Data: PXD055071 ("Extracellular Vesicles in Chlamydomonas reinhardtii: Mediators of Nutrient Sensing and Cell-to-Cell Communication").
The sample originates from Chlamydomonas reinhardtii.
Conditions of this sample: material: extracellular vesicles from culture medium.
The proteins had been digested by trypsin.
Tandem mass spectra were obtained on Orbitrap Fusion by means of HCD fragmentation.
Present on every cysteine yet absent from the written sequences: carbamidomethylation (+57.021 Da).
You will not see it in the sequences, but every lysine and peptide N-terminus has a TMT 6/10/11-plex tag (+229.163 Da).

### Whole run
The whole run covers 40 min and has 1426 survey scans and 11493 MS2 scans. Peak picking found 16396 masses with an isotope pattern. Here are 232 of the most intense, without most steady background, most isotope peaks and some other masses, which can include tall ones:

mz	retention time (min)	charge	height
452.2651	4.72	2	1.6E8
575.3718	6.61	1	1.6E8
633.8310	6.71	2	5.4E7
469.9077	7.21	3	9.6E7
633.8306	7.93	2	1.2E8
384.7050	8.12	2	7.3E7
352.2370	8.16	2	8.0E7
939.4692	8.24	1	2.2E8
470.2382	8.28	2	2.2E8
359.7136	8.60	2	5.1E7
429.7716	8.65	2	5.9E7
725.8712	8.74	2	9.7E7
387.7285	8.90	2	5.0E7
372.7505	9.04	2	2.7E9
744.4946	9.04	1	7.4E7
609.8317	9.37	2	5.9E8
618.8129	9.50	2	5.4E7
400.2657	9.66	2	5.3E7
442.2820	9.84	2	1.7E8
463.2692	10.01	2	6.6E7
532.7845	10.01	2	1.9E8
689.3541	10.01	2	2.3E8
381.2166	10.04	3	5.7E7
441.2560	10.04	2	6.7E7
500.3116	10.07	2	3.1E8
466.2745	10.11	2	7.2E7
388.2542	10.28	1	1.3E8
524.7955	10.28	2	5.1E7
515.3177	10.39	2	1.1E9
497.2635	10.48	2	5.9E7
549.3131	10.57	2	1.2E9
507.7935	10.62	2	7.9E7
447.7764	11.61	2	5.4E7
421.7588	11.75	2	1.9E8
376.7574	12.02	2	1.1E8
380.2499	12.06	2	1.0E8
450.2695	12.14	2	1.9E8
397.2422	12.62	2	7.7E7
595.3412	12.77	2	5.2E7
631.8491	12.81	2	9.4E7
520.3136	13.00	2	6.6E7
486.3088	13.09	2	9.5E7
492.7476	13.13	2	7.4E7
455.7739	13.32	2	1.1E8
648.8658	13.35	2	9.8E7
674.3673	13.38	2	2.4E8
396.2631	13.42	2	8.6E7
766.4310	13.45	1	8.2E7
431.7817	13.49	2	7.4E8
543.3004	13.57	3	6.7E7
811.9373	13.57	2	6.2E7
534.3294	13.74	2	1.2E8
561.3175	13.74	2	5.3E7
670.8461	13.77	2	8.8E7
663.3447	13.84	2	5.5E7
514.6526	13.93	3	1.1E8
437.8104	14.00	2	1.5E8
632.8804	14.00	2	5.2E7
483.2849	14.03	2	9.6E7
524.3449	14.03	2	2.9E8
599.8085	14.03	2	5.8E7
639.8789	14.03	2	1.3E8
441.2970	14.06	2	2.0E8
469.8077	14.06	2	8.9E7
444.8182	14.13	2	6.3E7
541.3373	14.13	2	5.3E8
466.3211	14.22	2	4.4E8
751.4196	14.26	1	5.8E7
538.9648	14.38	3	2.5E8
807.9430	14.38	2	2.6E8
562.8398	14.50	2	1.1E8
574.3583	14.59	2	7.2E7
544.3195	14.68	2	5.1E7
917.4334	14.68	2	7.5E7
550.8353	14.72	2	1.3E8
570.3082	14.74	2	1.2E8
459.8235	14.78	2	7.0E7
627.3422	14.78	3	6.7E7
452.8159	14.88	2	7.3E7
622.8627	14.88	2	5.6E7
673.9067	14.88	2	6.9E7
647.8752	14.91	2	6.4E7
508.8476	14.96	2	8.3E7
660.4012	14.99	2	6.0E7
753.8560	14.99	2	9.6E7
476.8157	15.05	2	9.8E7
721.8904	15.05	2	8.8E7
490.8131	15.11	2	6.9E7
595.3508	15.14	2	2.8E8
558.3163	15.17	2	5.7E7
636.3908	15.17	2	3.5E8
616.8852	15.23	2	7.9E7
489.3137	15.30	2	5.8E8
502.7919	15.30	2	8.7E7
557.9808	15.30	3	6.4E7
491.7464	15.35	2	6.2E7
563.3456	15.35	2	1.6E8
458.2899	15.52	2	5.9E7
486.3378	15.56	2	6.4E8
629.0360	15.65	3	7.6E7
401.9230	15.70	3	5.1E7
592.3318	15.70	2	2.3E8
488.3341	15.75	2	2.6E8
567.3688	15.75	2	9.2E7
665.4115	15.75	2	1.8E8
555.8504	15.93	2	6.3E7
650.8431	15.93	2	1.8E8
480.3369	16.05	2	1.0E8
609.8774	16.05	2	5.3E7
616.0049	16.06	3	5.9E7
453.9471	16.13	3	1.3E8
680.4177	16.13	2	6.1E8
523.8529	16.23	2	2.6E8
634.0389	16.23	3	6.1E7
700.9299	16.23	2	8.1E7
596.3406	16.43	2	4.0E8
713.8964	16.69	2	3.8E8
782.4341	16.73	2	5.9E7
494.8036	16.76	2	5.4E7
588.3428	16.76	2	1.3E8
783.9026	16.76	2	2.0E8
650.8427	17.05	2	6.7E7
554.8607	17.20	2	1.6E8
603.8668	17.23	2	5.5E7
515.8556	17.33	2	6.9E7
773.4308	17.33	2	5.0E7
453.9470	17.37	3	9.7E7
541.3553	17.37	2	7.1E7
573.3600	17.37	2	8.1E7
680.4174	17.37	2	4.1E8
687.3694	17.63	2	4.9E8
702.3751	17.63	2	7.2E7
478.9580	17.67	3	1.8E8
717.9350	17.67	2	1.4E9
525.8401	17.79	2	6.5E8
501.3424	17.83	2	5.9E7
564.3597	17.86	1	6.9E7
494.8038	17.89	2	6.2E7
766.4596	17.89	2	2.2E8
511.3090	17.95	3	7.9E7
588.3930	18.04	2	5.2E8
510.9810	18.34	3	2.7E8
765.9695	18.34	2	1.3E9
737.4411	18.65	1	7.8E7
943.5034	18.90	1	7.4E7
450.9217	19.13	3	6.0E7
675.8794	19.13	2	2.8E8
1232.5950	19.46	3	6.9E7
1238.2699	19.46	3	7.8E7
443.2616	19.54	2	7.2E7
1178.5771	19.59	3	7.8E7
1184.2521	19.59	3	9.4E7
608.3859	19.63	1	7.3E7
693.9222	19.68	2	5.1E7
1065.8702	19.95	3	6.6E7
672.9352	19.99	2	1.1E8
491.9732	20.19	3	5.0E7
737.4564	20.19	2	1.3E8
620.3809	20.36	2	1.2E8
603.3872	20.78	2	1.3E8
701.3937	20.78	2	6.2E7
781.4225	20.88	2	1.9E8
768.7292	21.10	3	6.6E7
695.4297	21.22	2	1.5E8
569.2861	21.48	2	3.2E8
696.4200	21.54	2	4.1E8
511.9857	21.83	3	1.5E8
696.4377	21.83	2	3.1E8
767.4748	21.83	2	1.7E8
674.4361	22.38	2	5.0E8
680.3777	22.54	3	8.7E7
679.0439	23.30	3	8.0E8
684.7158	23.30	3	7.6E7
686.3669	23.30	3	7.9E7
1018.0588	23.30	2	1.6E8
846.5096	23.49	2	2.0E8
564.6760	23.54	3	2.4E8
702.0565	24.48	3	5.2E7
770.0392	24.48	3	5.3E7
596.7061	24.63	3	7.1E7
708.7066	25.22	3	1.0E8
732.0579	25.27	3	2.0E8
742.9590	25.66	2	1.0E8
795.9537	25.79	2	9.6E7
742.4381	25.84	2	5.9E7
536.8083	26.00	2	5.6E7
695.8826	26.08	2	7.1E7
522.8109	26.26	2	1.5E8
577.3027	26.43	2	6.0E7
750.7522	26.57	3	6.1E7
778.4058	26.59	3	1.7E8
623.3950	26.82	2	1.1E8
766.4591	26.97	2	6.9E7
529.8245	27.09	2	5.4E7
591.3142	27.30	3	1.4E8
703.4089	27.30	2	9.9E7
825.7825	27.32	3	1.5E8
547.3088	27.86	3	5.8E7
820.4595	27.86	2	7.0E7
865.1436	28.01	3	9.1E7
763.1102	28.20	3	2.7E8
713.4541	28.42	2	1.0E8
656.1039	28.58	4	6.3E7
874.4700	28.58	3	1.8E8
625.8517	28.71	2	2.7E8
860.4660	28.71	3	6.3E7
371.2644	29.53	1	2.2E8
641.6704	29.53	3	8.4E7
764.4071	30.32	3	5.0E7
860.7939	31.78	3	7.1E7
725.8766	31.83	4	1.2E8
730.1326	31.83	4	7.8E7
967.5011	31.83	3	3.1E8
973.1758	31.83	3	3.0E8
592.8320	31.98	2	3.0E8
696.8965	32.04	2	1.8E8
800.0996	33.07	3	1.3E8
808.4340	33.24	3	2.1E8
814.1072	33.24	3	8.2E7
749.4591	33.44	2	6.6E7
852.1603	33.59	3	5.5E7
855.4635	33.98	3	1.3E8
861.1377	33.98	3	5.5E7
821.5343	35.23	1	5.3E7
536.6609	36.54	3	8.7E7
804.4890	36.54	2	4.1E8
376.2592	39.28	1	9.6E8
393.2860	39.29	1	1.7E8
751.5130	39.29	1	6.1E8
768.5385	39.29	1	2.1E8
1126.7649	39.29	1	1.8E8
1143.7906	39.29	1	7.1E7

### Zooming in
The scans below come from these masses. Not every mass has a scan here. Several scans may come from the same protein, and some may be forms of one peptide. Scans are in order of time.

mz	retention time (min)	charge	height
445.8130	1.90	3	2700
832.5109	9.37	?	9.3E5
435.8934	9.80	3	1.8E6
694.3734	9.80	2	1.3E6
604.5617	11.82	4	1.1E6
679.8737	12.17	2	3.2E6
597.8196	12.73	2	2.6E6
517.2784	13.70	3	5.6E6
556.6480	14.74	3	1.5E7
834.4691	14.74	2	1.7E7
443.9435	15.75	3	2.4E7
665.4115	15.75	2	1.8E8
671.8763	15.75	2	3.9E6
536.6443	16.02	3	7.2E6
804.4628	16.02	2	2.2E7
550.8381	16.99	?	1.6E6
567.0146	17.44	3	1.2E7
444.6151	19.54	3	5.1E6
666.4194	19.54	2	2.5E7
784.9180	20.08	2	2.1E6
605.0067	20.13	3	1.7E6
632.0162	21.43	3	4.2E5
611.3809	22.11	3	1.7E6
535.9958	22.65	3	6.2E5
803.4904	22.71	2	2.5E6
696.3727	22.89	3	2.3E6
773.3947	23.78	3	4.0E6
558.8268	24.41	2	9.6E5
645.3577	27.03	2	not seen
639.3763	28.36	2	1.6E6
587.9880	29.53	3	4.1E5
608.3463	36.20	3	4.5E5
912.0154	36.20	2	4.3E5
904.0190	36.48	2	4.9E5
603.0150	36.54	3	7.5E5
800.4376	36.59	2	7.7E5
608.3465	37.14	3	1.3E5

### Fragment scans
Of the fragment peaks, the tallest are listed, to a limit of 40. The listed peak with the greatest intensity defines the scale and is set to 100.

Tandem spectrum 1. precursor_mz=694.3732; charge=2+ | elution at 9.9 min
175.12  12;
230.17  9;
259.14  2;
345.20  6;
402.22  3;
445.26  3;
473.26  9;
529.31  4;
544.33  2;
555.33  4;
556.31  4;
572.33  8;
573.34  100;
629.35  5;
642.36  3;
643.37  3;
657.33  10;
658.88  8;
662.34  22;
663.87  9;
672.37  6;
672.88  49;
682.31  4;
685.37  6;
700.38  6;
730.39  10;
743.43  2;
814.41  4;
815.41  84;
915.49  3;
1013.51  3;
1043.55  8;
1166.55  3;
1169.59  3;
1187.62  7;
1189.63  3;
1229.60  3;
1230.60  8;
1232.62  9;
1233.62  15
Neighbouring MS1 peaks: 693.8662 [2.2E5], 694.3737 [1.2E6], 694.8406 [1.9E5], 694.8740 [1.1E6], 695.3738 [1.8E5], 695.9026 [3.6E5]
Proposed peptide: DGAVGADPTVTR - 99%
Peak annotations:
ion	m/z
y1	175.12
y5	573.34
y9	915.49
y11	1043.55
b1	345.20
b2	402.22
b3	473.26
b4	572.33
b5	629.35
b6	700.38
b7	815.41
b9	1013.51
y2-NH3	259.14
y5-H2O	555.33
y5-NH3	556.31
a3	445.26
a4	544.33
precursor-H2O²⁺	685.37
intact tag	230.17

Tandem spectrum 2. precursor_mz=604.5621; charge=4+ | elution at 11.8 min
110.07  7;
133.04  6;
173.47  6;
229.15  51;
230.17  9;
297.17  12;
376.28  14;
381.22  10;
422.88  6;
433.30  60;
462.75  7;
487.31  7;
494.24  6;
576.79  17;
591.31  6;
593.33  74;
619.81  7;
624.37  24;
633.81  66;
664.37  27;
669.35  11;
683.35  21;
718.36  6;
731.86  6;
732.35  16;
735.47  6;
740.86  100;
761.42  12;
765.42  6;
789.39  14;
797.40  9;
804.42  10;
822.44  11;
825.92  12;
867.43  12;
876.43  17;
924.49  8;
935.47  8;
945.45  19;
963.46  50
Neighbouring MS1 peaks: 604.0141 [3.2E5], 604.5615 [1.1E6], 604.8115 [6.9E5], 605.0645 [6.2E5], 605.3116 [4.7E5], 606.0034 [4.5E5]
Proposed peptide: TGVHHYGGNNVDLGTACGK - 99%
Peak annotations:
ion	m/z
y1	376.28
y2	433.30
y3	593.33
y3²⁺	297.17
y4	664.37
y5	765.42
y6	822.44
b3	487.31
b4	624.37
b5	761.42
b5²⁺	381.22
b6	924.49
b6²⁺	462.75
b9²⁺	576.79
b10²⁺	633.81
b10³⁺	422.88
b11²⁺	683.35
b12²⁺	740.86
b12³⁺	494.24
b13²⁺	797.40
b14²⁺	825.92
b15²⁺	876.43
y6-H2O	804.42
b12-H2O²⁺	731.86
b12-NH3²⁺	732.35
b15-H2O²⁺	867.43
imm. H	110.07
imm. C(cam)	133.04
intact tag	230.17

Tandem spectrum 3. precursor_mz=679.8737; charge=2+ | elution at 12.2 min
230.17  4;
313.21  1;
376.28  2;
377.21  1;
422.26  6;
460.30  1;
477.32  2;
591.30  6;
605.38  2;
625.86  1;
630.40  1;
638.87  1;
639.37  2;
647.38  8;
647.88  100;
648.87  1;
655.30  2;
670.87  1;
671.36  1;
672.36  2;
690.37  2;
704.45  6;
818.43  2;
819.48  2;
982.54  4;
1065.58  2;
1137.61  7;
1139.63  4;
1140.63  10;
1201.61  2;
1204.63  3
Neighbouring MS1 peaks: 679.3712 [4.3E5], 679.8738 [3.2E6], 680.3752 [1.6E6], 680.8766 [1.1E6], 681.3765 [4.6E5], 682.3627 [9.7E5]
Proposed peptide: M(+15.99)YDVQTK - 90%
Peak annotations:
ion	m/z
y1	376.28
y2	477.32
y3	605.38
y4	704.45
y5	819.48
y6	982.54
b1	377.21
b3	655.30
y2-NH3	460.30
b3-CH4SO	591.30
b4-CH4SO	690.37
b5-CH4SO	818.43
precursor-CH4SO²⁺	647.88
precursor-H2O²⁺	670.87
precursor-NH3²⁺	671.36
intact tag	230.17

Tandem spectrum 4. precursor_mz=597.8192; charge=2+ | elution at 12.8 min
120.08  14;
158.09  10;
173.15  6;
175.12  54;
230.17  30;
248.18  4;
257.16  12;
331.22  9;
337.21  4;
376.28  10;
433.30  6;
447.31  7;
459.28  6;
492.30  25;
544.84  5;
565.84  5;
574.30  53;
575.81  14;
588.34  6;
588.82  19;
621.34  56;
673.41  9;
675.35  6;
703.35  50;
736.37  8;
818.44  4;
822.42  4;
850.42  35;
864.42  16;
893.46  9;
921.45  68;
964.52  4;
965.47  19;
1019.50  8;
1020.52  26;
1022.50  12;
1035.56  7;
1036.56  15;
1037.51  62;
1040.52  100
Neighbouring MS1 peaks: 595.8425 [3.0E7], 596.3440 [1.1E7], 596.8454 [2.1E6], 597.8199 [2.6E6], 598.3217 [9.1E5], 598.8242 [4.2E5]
Proposed peptide: TQDEFAVR - 99%
Peak annotations:
ion	m/z
y1	175.12
y4	492.30
y5	621.34
y6	736.37
y7	864.42
b1	331.22
b2	459.28
b3	574.30
b4	703.35
b5	850.42
b6	921.45
b7	1020.52
y1-NH3	158.09
y2-NH3	257.16
a4	675.35
a5	822.42
a6	893.46
precursor-H2O²⁺	588.82
imm. F	120.08
intact tag	230.17

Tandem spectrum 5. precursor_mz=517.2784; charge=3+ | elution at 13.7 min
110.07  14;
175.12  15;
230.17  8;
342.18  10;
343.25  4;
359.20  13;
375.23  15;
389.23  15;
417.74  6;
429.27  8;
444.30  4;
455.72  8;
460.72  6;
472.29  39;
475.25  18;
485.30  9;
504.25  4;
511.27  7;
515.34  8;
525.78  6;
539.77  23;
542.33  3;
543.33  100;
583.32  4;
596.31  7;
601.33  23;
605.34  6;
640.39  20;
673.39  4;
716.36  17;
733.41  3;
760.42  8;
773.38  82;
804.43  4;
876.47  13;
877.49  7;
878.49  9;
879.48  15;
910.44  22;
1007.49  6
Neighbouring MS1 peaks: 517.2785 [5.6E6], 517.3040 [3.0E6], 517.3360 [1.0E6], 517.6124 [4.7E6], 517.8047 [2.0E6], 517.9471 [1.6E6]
Proposed peptide: LEAPHGDELPSR - 99%
Peak annotations:
ion	m/z
y1	175.12
y3	359.20
y5	601.33
y6	716.36
y7	773.38
y8	910.44
y8²⁺	455.72
y9	1007.49
y9²⁺	504.25
b1	343.25
b2	472.29
b3	543.33
b4	640.39
b5²⁺	389.23
b6²⁺	417.74
b7²⁺	475.25
b8²⁺	539.77
b9²⁺	596.31
y3-NH3	342.18
y5-H2O	583.32
a2	444.30
a3	515.34
precursor-H2O³⁺	511.27
imm. H	110.07
intact tag	230.17

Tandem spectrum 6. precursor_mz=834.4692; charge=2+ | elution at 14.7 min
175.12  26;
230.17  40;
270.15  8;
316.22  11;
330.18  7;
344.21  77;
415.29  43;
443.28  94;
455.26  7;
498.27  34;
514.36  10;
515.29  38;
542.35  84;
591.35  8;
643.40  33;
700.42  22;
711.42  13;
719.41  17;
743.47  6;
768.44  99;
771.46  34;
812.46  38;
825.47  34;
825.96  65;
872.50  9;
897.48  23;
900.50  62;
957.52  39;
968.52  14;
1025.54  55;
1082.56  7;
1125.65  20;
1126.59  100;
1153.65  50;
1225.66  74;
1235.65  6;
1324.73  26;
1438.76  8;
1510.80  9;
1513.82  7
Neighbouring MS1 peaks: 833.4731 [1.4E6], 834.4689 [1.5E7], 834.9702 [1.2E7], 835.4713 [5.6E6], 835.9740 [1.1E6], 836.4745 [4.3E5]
Proposed peptide: NVVTGAEGPVPATAR - 99%
Peak annotations:
ion	m/z
y1	175.12
y5	515.29
y7	711.42
y8	768.44
y9	897.48
y10	968.52
y11	1025.54
y12	1126.59
y13	1225.66
y14	1324.73
b1	344.21
b2	443.28
b3	542.35
b4	643.40
b5	700.42
b6	771.46
b7	900.50
b8	957.52
b10	1153.65
y3-NH3	330.18
y5-NH3	498.27
a1	316.22
a2	415.29
a3	514.36
a6	743.47
a7	872.50
a10	1125.65
precursor-H2O²⁺	825.47
precursor-NH3²⁺	825.96
PAT internal	270.15
intact tag	230.17

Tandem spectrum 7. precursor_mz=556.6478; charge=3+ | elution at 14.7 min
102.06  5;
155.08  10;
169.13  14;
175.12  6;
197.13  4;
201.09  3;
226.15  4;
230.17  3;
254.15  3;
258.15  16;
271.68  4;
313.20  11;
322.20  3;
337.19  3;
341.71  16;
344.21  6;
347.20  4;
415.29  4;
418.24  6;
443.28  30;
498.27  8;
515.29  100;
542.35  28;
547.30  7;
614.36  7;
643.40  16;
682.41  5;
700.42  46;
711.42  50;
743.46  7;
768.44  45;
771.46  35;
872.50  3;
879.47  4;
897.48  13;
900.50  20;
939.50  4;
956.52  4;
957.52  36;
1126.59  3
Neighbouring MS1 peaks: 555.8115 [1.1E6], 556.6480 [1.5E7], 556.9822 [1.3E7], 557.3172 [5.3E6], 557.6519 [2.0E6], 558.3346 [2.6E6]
Same neutral mass as scan 6, at another charge and at about the same time. The peaks in common include scan 6's b7, b8, y1, y5, y7, y8, y9 and y12.
Proposed peptide: NVVTGAEGPVPATAR - 99%
Peak annotations:
ion	m/z
y1	175.12
y3	347.20
y4	418.24
y5	515.29
y5²⁺	258.15
y6	614.36
y7	711.42
y8	768.44
y9	897.48
y12	1126.59
b1	344.21
b2	443.28
b3	542.35
b4	643.40
b5	700.42
b6	771.46
b7	900.50
b8	957.52
y5-NH3	498.27
y9-H2O	879.47
b5-H2O	682.41
a2	415.29
a6	743.46
a7	872.50
GP internal	155.08
PV-CO internal	169.13
PV internal	197.13
AE internal	201.09
GPV internal	254.15
imm. E	102.06
intact tag	230.17

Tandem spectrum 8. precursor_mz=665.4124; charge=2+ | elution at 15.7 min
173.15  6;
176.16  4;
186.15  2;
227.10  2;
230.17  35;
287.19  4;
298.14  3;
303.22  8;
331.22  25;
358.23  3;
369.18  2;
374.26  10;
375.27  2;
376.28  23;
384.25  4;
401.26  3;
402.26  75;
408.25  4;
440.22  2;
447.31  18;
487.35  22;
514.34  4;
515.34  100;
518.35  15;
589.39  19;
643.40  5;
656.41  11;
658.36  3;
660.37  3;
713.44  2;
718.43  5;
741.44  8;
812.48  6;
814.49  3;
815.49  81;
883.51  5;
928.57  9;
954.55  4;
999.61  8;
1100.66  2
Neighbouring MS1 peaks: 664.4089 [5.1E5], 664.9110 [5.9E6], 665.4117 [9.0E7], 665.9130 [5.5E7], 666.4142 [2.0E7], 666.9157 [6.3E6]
Proposed peptide: TALPEAAAK - 99%
Peak annotations:
ion	m/z
y1	376.28
y2	447.31
y3	518.35
y4	589.39
y5	718.43
y6	815.49
y6²⁺	408.25
y7	928.57
y8	999.61
b1	331.22
b2	402.26
b3	515.34
b5	741.44
b6	812.48
b7	883.51
b8	954.55
b2-H2O	384.25
a1	303.22
a2	374.26
a3	487.35
a5	713.44
precursor-H2O²⁺	656.41
PE internal	227.10
PEA internal	298.14
PEAA internal	369.18
PEAAA internal	440.22
intact tag	230.17

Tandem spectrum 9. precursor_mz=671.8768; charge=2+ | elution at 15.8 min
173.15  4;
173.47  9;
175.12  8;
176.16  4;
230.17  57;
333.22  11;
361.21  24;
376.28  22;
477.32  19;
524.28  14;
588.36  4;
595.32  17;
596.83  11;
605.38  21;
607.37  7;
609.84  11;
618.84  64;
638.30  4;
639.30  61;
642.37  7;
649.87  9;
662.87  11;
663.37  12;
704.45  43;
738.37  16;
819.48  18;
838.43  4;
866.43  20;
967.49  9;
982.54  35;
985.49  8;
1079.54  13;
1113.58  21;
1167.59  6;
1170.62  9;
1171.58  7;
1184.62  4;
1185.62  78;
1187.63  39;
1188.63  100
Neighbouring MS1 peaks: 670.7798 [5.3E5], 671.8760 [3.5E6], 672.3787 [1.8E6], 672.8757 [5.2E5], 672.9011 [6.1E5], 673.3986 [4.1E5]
Relative to scan 3, the neutral mass is about 15.99 Da lighter. The peaks in common include scan 3's y1, y2, y3, y4, y5 and y6. Shifted by that mass: scan 3's b1 to 361.21, b3 to 639.30.
Proposed peptide: MYDVQTK - 99%
Peak annotations:
ion	m/z
y1	376.28
y2	477.32
y3	605.38
y4	704.45
y5	819.48
y6	982.54
b1	361.21
b2	524.28
b3	639.30
b4	738.37
b5	866.43
y3-NH3	588.36
a1	333.22
a5	838.43
precursor-H2O²⁺	662.87
precursor-NH3²⁺	663.37
intact tag	230.17

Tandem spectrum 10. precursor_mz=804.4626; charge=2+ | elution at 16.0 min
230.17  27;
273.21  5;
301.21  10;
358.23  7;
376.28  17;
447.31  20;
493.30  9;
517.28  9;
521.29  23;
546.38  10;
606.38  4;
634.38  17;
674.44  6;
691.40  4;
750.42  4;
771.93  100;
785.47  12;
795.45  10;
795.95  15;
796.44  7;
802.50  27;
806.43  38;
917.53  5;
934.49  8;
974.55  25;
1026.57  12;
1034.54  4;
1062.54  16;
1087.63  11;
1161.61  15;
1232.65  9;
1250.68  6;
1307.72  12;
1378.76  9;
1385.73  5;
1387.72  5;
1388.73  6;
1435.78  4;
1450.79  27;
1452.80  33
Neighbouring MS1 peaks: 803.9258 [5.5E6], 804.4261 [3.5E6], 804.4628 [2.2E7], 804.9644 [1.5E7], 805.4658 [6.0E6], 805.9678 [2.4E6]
Proposed peptide: AGYIGDQQVAK - 99%
Peak annotations:
ion	m/z
y1	376.28
y2	447.31
y3	546.38
y4	674.44
y5	802.50
y6	917.53
y7	974.55
y8	1087.63
y10	1307.72
b1	301.21
b2	358.23
b3	521.29
b4	634.38
b5	691.40
b6	806.43
b7	934.49
b8	1062.54
b9	1161.61
b10	1232.65
y5-NH3	785.47
a1	273.21
a3	493.30
a4	606.38
a8	1034.54
precursor-H2O²⁺	795.45
precursor-NH3²⁺	795.95
intact tag	230.17

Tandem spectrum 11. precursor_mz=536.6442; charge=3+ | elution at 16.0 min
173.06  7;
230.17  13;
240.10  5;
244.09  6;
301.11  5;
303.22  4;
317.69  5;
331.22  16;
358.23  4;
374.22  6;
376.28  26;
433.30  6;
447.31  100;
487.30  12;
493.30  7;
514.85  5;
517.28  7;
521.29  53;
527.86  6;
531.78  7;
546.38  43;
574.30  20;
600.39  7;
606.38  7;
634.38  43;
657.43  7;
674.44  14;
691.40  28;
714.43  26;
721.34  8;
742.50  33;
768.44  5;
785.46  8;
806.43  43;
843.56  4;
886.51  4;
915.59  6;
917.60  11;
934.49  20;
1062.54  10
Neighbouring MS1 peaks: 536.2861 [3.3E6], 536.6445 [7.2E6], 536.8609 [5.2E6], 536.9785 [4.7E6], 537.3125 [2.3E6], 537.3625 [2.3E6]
Same neutral mass as scan 10, in a different charge state and at about the same time. The peaks in common include scan 10's b5, b6, b7, b8, y1, y2, y3 and y4.
Proposed peptide: AGYIGDQQVAK - 99%
Peak annotations:
ion	m/z
y1	376.28
y2	447.31
y3	546.38
y4	674.44
b2	358.23
b3	521.29
b4	634.38
b5	691.40
b6	806.43
b7	934.49
b8	1062.54
a3	493.30
a4	606.38
GD internal	173.06
DQ internal	244.09
GDQ internal	301.11
intact tag	230.17

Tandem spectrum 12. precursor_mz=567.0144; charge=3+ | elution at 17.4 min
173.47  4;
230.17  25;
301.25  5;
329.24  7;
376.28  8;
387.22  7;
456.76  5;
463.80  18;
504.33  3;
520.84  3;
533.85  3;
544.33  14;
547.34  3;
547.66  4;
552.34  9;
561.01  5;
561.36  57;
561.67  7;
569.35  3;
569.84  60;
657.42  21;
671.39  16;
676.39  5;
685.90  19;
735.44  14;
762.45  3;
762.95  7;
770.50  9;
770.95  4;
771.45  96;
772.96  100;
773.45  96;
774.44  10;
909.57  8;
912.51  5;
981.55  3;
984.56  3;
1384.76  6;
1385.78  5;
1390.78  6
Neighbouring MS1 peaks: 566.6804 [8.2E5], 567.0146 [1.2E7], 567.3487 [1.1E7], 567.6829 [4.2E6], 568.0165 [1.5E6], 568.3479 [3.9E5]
Proposed peptide: VNTLIRPDGQK - 99%
Peak annotations:
ion	m/z
y1	376.28
y2	504.33
y3	561.36
y4	676.39
y5²⁺	387.22
y10²⁺	685.90
b1	329.24
b3	544.33
b4	657.42
b5	770.50
b6²⁺	463.80
b8²⁺	569.84
y6-NH3	912.51
y6-NH3²⁺	456.76
y8-H2O²⁺	569.35
b6-NH3	909.57
a1	301.25
precursor-H2O³⁺	561.01
intact tag	230.17

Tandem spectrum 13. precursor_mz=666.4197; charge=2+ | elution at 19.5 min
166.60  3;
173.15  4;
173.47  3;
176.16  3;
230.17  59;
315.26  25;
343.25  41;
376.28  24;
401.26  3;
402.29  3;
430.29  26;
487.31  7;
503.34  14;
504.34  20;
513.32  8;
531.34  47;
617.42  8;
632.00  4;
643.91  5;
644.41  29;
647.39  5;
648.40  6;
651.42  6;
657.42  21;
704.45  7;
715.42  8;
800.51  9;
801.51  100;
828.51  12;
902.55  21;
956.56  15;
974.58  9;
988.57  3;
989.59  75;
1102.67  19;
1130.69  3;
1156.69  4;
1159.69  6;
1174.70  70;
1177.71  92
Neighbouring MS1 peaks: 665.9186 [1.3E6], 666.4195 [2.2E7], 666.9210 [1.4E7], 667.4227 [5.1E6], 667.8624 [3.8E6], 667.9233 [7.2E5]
Proposed peptide: ISTPSLQK - 99%
Peak annotations:
ion	m/z
y1	376.28
y2	504.34
y3	617.42
y4	704.45
y5	801.51
y5²⁺	401.26
y6	902.55
y7	989.59
b1	343.25
b2	430.29
b3	531.34
b5	715.42
b6	828.51
b7	956.56
y2-NH3	487.31
b3-H2O	513.32
a1	315.26
a2	402.29
a3	503.34
a6	800.51
precursor-H2O²⁺	657.42
intact tag	230.17

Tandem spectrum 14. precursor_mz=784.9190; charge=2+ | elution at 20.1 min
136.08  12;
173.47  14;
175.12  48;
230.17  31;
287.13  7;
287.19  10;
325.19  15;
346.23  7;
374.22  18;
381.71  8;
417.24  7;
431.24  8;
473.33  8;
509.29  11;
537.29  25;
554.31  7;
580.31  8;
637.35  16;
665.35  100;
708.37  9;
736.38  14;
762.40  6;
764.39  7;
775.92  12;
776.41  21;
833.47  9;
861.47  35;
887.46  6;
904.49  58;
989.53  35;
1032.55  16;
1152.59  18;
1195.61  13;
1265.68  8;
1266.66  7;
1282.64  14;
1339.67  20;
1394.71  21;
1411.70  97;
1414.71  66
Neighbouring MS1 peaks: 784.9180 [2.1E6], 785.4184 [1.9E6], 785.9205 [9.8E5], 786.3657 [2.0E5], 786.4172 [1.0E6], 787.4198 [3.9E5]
Proposed peptide: GSYQPVQYLER - 99%
Peak annotations:
ion	m/z
y1	175.12
y3	417.24
y4	580.31
y5	708.37
y7	904.49
y8	1032.55
y9	1195.61
y10	1282.64
b1	287.19
b2	374.22
b3	537.29
b4	665.35
b5	762.40
b6	861.47
b7	989.53
b8	1152.59
b9	1265.68
b10	1394.71
y2-NH3	287.13
y7-NH3	887.46
a2	346.23
a3	509.29
a4	637.35
a6	833.47
precursor-H2O²⁺	775.92
precursor-NH3²⁺	776.41
QPV internal	325.19
imm. Y	136.08
intact tag	230.17

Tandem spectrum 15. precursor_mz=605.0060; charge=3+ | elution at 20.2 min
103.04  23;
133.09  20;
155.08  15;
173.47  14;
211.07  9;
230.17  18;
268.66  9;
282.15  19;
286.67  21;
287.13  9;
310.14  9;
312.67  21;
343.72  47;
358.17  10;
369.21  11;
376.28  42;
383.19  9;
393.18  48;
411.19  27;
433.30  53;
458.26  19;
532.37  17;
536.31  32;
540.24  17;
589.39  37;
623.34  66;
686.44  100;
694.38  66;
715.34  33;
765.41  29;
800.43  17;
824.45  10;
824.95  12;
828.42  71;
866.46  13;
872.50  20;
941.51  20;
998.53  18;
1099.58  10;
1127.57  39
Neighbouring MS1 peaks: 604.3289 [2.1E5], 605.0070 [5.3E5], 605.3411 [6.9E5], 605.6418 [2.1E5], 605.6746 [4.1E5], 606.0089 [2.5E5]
Proposed peptide: NNPCLIGEPGVGK - 99%
Peak annotations:
ion	m/z
y1	376.28
y2	433.30
y3	532.37
y4	589.39
y5	686.44
y5²⁺	343.72
y7	872.50
b2	458.26
b4	715.34
b5	828.42
b6	941.51
b7	998.53
b8	1127.57
a5	800.43
a8	1099.58
PG internal	155.08
EPGV internal	383.19
intact tag	230.17

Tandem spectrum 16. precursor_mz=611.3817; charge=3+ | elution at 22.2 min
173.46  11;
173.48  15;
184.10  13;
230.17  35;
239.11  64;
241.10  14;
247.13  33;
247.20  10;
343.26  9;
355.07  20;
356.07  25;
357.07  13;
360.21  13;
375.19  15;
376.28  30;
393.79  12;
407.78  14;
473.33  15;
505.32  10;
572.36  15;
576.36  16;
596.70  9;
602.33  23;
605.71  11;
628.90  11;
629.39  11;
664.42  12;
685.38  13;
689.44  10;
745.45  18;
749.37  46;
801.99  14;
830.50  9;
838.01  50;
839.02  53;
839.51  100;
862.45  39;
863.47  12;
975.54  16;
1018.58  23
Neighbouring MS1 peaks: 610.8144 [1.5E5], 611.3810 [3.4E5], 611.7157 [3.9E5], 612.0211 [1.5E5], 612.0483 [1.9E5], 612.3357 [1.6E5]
Proposed peptide: LNKPMTLAEK - 99%
Peak annotations:
ion	m/z
y1	376.28
y2	505.32
y3	576.36
y4	689.44
y7	1018.58
y9²⁺	745.45
b1	343.26
b3²⁺	407.78
b6²⁺	572.36
b7²⁺	628.90
b8²⁺	664.42
precursor-NH3³⁺	605.71
intact tag	230.17
b7²⁺+i	629.39

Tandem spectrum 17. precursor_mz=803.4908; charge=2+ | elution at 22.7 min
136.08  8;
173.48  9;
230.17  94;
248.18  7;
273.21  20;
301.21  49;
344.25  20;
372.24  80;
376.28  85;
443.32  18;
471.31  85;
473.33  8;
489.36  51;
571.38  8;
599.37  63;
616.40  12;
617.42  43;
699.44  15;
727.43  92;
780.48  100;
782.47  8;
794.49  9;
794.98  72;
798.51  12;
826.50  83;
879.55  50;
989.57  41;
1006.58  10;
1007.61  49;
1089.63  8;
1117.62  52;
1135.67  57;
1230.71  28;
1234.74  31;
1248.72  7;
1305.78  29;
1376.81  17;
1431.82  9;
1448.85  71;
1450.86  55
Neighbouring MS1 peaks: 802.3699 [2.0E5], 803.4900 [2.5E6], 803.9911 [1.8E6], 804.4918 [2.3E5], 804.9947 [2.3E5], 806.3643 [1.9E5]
Proposed peptide: AAVQQVYQLK - 99%
Peak annotations:
ion	m/z
y1	376.28
y2	489.36
y3	617.42
y4	780.48
y5	879.55
y6	1007.61
y7	1135.67
y8	1234.74
y9	1305.78
b1	301.21
b2	372.24
b3	471.31
b4	599.37
b5	727.43
b6	826.50
b7	989.57
b8	1117.62
b9	1230.71
a1	273.21
a2	344.25
a3	443.32
a4	571.38
a5	699.44
a6	798.51
a8	1089.63
precursor-H2O²⁺	794.49
precursor-NH3²⁺	794.98
imm. Y	136.08
intact tag	230.17

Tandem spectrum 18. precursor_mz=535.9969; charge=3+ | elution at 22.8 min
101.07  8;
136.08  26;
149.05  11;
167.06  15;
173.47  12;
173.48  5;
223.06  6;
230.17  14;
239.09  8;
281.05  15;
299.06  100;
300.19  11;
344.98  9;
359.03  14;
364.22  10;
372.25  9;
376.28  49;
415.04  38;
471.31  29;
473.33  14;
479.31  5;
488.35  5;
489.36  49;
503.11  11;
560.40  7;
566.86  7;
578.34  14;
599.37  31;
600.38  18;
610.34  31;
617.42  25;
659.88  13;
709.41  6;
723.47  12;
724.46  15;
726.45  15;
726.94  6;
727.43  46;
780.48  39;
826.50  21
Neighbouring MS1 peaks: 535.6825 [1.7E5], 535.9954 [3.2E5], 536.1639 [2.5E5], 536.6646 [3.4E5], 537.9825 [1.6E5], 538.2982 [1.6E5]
The same neutral mass as scan 17, in a different charge state and at about the same time. Recurring here: that scan's b3, b4, b5, b6, y1, y2, y3 and y4.
Proposed peptide: AAVQQVYQLK - 99%
Peak annotations:
ion	m/z
y1	376.28
y2	489.36
y3	617.42
y4	780.48
b2	372.25
b3	471.31
b4	599.37
b5	727.43
b6	826.50
imm. Q	101.07
imm. Y	136.08
intact tag	230.17

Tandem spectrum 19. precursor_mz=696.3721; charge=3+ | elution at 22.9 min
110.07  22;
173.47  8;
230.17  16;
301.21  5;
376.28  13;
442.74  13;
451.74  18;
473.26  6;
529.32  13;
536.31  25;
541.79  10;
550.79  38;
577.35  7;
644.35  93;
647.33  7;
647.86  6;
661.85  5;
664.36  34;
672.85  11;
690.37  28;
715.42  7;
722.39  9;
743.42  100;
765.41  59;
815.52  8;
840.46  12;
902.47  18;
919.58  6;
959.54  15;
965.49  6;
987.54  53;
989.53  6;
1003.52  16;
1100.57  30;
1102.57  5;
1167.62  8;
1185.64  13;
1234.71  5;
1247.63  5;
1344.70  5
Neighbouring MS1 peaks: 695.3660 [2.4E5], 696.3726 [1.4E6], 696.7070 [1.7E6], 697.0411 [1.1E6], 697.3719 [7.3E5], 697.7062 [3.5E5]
Proposed peptide: ALDDVPFPTHTQCK - 99%
Peak annotations:
ion	m/z
y1	376.28
y2	536.31
y3	664.36
y4	765.41
y5	902.47
y5²⁺	451.74
y6	1003.52
y7	1100.57
y7²⁺	550.79
y8	1247.63
y9	1344.70
y9²⁺	672.85
y10²⁺	722.39
b1	301.21
b3	529.32
b4	644.35
b5	743.42
b6	840.46
b7	987.54
b9	1185.64
b10²⁺	661.85
y3-NH3	647.33
y5-H2O²⁺	442.74
y7-H2O²⁺	541.79
b9-H2O	1167.62
a5	715.42
a7	959.54
precursor-H2O³⁺	690.37
imm. H	110.07
intact tag	230.17

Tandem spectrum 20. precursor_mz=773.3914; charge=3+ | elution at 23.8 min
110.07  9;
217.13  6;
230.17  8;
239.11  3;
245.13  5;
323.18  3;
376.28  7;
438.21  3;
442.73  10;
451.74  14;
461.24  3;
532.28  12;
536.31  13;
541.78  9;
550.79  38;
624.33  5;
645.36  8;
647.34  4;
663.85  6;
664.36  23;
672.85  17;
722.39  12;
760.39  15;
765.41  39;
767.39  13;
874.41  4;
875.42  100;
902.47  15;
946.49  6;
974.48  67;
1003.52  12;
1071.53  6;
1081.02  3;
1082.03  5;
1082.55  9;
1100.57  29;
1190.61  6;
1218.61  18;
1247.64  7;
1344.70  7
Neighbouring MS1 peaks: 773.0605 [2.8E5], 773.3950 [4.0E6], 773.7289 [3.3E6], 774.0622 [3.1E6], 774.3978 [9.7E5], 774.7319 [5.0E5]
Against scan 19, this peptide measures about 231.06 Da heavier. Shared peaks include scan 19's y5²⁺, y6, y7, y7²⁺, y8, y9, y9²⁺ and y10²⁺. Moved by the same mass: that scan's b1 to 532.28 (b3 here), b3 to 760.39 (b5 here), b4 to 875.42 (b6 here), b5 to 974.48 (b7 here), b6 to 1071.53 (b8 here).
Proposed peptide: ACALDDVPFPTHTQCK - 99%
Peak annotations:
ion	m/z
y1	376.28
y2	536.31
y3	664.36
y4	765.41
y5	902.47
y5²⁺	451.74
y6	1003.52
y7	1100.57
y7²⁺	550.79
y8	1247.64
y8²⁺	624.33
y9	1344.70
y9²⁺	672.85
y10²⁺	722.39
b2	461.24
b3	532.28
b4	645.36
b5	760.39
b6	875.42
b7	974.48
b8	1071.53
b9	1218.61
y3-NH3	647.34
y5-H2O²⁺	442.73
y7-H2O²⁺	541.78
y9-H2O²⁺	663.85
a7	946.49
a9	1190.61
precursor-H2O³⁺	767.39
PF-CO internal	217.13
TH internal	239.11
PF internal	245.13
imm. H	110.07
intact tag	230.17

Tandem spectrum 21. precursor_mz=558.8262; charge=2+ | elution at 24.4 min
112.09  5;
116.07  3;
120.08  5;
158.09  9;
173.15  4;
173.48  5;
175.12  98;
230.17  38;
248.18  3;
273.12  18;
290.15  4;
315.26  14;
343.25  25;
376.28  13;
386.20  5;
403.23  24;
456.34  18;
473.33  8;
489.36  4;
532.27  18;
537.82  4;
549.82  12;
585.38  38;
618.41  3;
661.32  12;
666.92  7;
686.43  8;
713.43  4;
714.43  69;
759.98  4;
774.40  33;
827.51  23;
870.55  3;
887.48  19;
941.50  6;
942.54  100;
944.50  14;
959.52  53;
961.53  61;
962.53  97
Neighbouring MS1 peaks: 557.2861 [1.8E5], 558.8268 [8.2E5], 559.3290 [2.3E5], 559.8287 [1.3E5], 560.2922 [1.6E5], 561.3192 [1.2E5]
Proposed peptide: LLEELDR - 99%
Peak annotations:
ion	m/z
y1	175.12
y2	290.15
y3	403.23
y4	532.27
y5	661.32
y6	774.40
b1	343.25
b2	456.34
b3	585.38
b4	714.43
b5	827.51
b6	942.54
y1-NH3	158.09
y2-NH3	273.12
y3-NH3	386.20
a1	315.26
a4	686.43
precursor-H2O²⁺	549.82
imm. R-NH3	112.09
intact tag	230.17

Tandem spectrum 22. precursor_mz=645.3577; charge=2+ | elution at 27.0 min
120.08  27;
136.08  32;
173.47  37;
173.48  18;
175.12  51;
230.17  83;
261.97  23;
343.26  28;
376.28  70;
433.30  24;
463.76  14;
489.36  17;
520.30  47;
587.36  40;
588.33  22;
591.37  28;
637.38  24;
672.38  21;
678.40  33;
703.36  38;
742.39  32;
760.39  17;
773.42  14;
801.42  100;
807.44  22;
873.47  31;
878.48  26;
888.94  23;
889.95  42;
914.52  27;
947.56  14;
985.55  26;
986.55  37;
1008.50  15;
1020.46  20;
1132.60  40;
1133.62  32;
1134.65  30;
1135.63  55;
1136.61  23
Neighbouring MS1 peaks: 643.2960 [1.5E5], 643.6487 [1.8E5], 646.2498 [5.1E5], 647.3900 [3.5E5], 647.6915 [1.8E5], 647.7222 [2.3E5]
Proposed peptide: LNMDGLLER - 99%
Peak annotations:
ion	m/z
y1	175.12
y5	587.36
b1	343.26
b3	588.33
b4	703.36
b5	760.39
b6	873.47
b7	986.55
intact tag	230.17
Looks chimeric with: ELAEELAAAESSQK, charge 3, m/z 645.35; its peaks: y1 376.28, y3 591.37, y4 678.40, b5 801.42, y5 807.44, y6 878.48, b7 985.55

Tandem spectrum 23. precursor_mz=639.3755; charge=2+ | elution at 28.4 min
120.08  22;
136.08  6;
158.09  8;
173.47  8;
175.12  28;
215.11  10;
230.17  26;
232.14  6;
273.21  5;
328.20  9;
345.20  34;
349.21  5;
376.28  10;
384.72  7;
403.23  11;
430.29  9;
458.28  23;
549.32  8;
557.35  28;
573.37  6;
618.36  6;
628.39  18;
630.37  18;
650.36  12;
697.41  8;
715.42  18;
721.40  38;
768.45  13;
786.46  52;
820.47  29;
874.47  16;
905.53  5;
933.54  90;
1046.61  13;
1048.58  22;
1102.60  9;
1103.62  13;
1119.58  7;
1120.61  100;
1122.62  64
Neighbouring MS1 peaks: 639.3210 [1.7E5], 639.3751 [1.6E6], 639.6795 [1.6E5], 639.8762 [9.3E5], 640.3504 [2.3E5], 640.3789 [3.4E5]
Proposed peptide: DLVASAFLGR - 99%
Peak annotations:
ion	m/z
y1	175.12
y2	232.14
y6	650.36
y7	721.40
y8	820.47
b1	345.20
b2	458.28
b3	557.35
b4	628.39
b5	715.42
b6	786.46
b8	1046.61
y1-NH3	158.09
y2-NH3	215.11
y3-NH3	328.20
b5-H2O	697.41
b6-H2O	768.45
a2	430.29
precursor-H2O²⁺	630.37
imm. F	120.08
intact tag	230.17

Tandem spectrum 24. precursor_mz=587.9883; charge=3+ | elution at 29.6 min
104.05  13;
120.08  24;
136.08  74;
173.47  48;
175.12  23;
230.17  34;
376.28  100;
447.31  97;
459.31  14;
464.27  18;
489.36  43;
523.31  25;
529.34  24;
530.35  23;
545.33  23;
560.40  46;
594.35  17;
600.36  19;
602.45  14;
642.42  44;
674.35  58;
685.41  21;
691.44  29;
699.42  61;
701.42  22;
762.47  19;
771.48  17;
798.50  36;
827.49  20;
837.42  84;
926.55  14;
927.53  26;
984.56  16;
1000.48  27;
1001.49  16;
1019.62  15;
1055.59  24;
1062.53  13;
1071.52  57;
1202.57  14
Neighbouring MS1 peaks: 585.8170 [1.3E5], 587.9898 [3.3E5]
Proposed peptide: SEVEYYAMLAK - 99%
Peak annotations:
ion	m/z
y1	376.28
y2	447.31
y3	560.40
y4	691.44
y5	762.47
b4	674.35
b5	837.42
b6	1000.48
b7	1071.52
b8	1202.57
imm. M	104.05
imm. Y	136.08
intact tag	230.17

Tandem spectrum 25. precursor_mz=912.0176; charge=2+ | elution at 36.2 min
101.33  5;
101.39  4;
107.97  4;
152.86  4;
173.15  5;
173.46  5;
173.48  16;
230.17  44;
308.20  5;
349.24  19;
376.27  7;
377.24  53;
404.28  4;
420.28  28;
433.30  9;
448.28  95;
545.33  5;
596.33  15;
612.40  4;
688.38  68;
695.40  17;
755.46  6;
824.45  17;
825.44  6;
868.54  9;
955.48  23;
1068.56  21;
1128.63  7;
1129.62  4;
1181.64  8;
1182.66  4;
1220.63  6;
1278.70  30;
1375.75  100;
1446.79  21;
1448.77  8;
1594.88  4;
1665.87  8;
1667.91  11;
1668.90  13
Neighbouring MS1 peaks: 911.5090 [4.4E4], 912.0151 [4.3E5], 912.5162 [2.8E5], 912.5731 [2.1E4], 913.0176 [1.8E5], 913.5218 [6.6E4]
Proposed peptide: FAPPLLM(+15.99)EVM(+15.99)GK - 99%
Peak annotations:
ion	m/z
y1	376.27
y2	433.30
y6	955.48
y7	1068.56
y8	1181.64
y9	1278.70
y10	1375.75
y10²⁺	688.38
y11	1446.79
b1	377.24
b2	448.28
b3	545.33
b5	755.46
b6	868.54
a1	349.24
a2	420.28
PPL internal	308.20
intact tag	230.17

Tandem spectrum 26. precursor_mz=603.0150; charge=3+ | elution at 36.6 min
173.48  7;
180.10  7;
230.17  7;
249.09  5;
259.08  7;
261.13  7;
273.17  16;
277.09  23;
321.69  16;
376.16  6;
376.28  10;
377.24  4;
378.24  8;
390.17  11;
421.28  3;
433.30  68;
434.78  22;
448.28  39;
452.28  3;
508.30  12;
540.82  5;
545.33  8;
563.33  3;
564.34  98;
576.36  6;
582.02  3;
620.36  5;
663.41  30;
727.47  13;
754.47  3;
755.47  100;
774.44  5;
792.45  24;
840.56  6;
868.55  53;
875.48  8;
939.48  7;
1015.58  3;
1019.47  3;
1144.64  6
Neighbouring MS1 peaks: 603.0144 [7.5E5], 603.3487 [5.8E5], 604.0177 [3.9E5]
Relative to scan 25, the neutral mass is about 16.00 Da lighter. Recurring here: that scan's b1, b2, b3, b5, b6, y1 and y2. Moved by the same mass: that scan's y6 to 939.48.
Proposed peptide: FAPPLLM(+15.99)EVMGK - 99%
Peak annotations:
ion	m/z
y1	376.28
y2	433.30
y3	564.34
y4	663.41
y5	792.45
y6	939.48
b1	377.24
b2	448.28
b3	545.33
b5	755.47
b6	868.55
b7	1015.58
y5-H2O	774.44
y6-CH4SO	875.48
a5	727.47
M(+15.99)E-CO internal	249.09
M(+15.99)E-H2O internal	259.08
LM(+15.99) internal	261.13
M(+15.99)E internal	277.09
M(+15.99)EV internal	376.16
LM(+15.99)E internal	390.17
PPLL internal	421.28
intact tag	230.17

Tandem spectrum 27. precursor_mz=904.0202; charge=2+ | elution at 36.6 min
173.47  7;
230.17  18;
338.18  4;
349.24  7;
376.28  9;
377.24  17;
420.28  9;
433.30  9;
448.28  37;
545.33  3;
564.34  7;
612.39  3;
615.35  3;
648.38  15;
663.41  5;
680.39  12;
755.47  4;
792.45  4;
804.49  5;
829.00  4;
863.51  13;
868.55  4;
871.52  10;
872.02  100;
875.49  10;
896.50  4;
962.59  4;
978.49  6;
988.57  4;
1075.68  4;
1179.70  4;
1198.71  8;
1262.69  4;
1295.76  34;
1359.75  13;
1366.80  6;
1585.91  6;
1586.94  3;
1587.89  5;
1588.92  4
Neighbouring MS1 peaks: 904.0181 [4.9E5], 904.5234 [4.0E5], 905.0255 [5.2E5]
The same neutral mass as scan 26, in a different charge state and at about the same time. The peaks in common include that scan's b3, b5, b6, y1, y2, y3, y4 and y5.
Proposed peptide: FAPPLLM(+15.99)EVMGK - 99%
Peak annotations:
ion	m/z
y1	376.28
y2	433.30
y3	564.34
y4	663.41
y5	792.45
y9	1262.69
y10	1359.75
y10²⁺	680.39
b1	377.24
b2	448.28
b3	545.33
b5	755.47
b6	868.55
y6-CH4SO	875.49
y7-CH4SO	988.57
y9-CH4SO	1198.71
y10-CH4SO	1295.76
y10-CH4SO²⁺	648.38
y11-CH4SO	1366.80
b9-CH4SO	1179.70
a1	349.24
a2	420.28
precursor-CH4SO²⁺	872.02
intact tag	230.17

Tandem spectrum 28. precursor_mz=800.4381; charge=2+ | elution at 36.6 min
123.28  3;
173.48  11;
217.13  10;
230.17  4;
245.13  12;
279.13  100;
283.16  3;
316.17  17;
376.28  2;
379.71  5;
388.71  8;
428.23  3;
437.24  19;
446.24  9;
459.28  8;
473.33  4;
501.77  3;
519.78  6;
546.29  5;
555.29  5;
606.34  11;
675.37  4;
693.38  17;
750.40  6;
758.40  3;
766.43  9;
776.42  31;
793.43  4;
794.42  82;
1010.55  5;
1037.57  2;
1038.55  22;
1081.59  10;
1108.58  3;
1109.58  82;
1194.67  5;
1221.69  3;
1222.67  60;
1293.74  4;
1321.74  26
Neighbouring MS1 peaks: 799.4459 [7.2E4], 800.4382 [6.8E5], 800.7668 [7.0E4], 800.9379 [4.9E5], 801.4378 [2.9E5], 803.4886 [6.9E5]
Proposed peptide: TQFSTPFALVPY - 99%
Peak annotations:
ion	m/z
y2	279.13
b2	459.28
b3	606.34
b4	693.38
b5	794.42
b7	1038.55
b8	1109.58
b9	1222.67
b10	1321.74
b4-H2O	675.37
b5-H2O	776.42
a5	766.43
a7	1010.55
a8	1081.59
a9	1194.67
a10	1293.74
PF-CO internal	217.13
PF internal	245.13
PFA internal	316.17
intact tag	230.17

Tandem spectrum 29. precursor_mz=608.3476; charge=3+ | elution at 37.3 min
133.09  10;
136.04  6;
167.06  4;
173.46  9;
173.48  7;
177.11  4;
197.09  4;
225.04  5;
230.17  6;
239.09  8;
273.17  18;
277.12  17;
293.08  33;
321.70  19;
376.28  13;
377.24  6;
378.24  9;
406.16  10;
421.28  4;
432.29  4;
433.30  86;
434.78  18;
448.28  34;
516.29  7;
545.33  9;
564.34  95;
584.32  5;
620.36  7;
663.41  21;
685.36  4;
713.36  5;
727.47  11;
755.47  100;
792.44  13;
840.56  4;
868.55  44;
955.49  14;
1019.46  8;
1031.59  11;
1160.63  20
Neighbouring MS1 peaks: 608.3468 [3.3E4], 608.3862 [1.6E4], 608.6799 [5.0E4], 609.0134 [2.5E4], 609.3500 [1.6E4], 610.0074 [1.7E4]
The same neutral mass as scan 25, at another charge. Recurring here: scan 25's b1, b2, b3, b5, b6, y1, y2 and y6.
Proposed peptide: FAPPLLM(+15.99)EVM(+15.99)GK - 99%
Peak annotations:
ion	m/z
y1	376.28
y2	433.30
y6	955.49
b1	377.24
b2	448.28
b3	545.33
b5	755.47
b6	868.55
a5	727.47
PPLL internal	421.28
intact tag	230.17

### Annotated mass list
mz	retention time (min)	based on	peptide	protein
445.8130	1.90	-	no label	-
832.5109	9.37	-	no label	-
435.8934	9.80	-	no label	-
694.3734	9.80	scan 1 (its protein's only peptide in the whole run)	DGAVGADPTVTR	Chorismate synthase (A0A2K3DVB7) (rests on one peptide)
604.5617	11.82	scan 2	TGVHHYGGNNVDLGTACGK	Ribosomal protein eL8/eL30/eS12/Gadd45 domain-containing protein (A8ICT1)
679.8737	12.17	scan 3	M(+15.99)YDVQTK	Large ribosomal subunit protein uL23c (A8J239)
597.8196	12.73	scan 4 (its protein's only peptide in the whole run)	TQDEFAVR	acetyl-CoA C-acyltransferase (A8J6J6) (rests on one peptide)
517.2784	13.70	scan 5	LEAPHGDELPSR	Aconitate hydratase, mitochondrial (A0A2K3E7I5)
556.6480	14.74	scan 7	NVVTGAEGPVPATAR	Aconitate hydratase, mitochondrial (A0A2K3E7I5)
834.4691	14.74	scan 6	NVVTGAEGPVPATAR	Aconitate hydratase, mitochondrial (A0A2K3E7I5)
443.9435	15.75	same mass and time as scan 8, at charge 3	TALPEAAAK	Choline transporter-like protein (A0A2K3E635)
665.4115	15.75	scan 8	TALPEAAAK	Choline transporter-like protein (A0A2K3E635)
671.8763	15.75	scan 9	MYDVQTK	Large ribosomal subunit protein uL23c (A8J239)
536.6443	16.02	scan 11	AGYIGDQQVAK	Choline transporter-like protein (A0A2K3E635)
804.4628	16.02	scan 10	AGYIGDQQVAK	Choline transporter-like protein (A0A2K3E635)
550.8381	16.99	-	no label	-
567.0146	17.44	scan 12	VNTLIRPDGQK	Large ribosomal subunit protein uL23c (A8J239)
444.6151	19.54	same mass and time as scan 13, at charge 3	ISTPSLQK	Large ribosomal subunit protein uL23c (A8J239)
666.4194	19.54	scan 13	ISTPSLQK	Large ribosomal subunit protein uL23c (A8J239)
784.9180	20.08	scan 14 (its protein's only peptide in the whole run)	GSYQPVQYLER	Uncharacterized protein (A0A2K3DP79) (rests on one peptide)
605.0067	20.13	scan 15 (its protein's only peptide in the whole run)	NNPCLIGEPGVGK	Clp R domain-containing protein (A0A2K3E193) (rests on one peptide)
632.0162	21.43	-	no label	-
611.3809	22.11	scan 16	LNKPMTLAEK	Aconitate hydratase, mitochondrial (A0A2K3E7I5)
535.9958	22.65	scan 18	AAVQQVYQLK	Peptidase M20 dimerisation domain-containing protein (A0A2K3DNF2)
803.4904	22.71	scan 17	AAVQQVYQLK	Peptidase M20 dimerisation domain-containing protein (A0A2K3DNF2)
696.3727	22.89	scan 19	ALDDVPFPTHTQCK	Pherophorin domain-containing protein (A0A2K3DQU3)
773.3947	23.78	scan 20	ACALDDVPFPTHTQCK	Pherophorin domain-containing protein (A0A2K3DQU3)
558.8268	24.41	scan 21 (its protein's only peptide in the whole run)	LLEELDR	UBCX (rests on one peptide)
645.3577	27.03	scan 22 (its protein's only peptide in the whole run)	LNMDGLLER	Uncharacterized protein (A0A2K3E8F6) (rests on one peptide)
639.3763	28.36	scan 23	DLVASAFLGR	Peptidase M20 dimerisation domain-containing protein (A0A2K3DNF2)
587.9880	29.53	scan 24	SEVEYYAMLAK	Ribosomal protein eL8/eL30/eS12/Gadd45 domain-containing protein (A8ICT1)
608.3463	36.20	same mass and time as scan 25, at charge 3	FAPPLLM(+15.99)EVM(+15.99)GK	Choline transporter-like protein (A0A2K3E635)
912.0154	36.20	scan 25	FAPPLLM(+15.99)EVM(+15.99)GK	Choline transporter-like protein (A0A2K3E635)
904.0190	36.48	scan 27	FAPPLLM(+15.99)EVMGK	Choline transporter-like protein (A0A2K3E635)
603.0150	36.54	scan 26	FAPPLLM(+15.99)EVMGK	Choline transporter-like protein (A0A2K3E635)
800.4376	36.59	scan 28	TQFSTPFALVPY	Pherophorin domain-containing protein (A0A2K3DQU3)
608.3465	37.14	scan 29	FAPPLLM(+15.99)EVM(+15.99)GK	Choline transporter-like protein (A0A2K3E635)

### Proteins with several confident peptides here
- Scans 2 and 24: 2 peptides of Ribosomal protein eL8/eL30/eS12/Gadd45 domain-containing protein (CHLRE_10g420750v5, A8ICT1). These scans cover residues 59-88 of its 110 residues.
- Scans 3, 9, 12 and 13: 3 peptides of Large ribosomal subunit protein uL23c (CHLRE_06g282500v5, A8J239). These scans cover residues 54-61, 107-113 and 115-125 of its 147 residues.
- Scans 5, 6, 7 and 16: 3 peptides of Aconitate hydratase, mitochondrial (CHLRE_01g042750v5, A0A2K3E7I5). These scans cover residues 90-99, 565-576 and 678-692 of its 828 residues.
- Scans 8, 10, 11, 25, 26, 27 and 29: 3 peptides of Choline transporter-like protein (CHLRE_01g021500v5, A0A2K3E635). These scans cover residues 331-341 and 779-799 of its 803 residues.
- Scans 17, 18 and 23: 2 peptides of Peptidase M20 dimerisation domain-containing protein (CHLRE_06g271700v5, A0A2K3DNF2). These scans cover residues 346-355 and 447-456 of its 534 residues.
- Scans 19, 20 and 28: 3 peptides of Pherophorin domain-containing protein (CHLRE_06g299150v5, A0A2K3DQU3). These scans cover residues 402-417 and 419-430 of its 572 residues.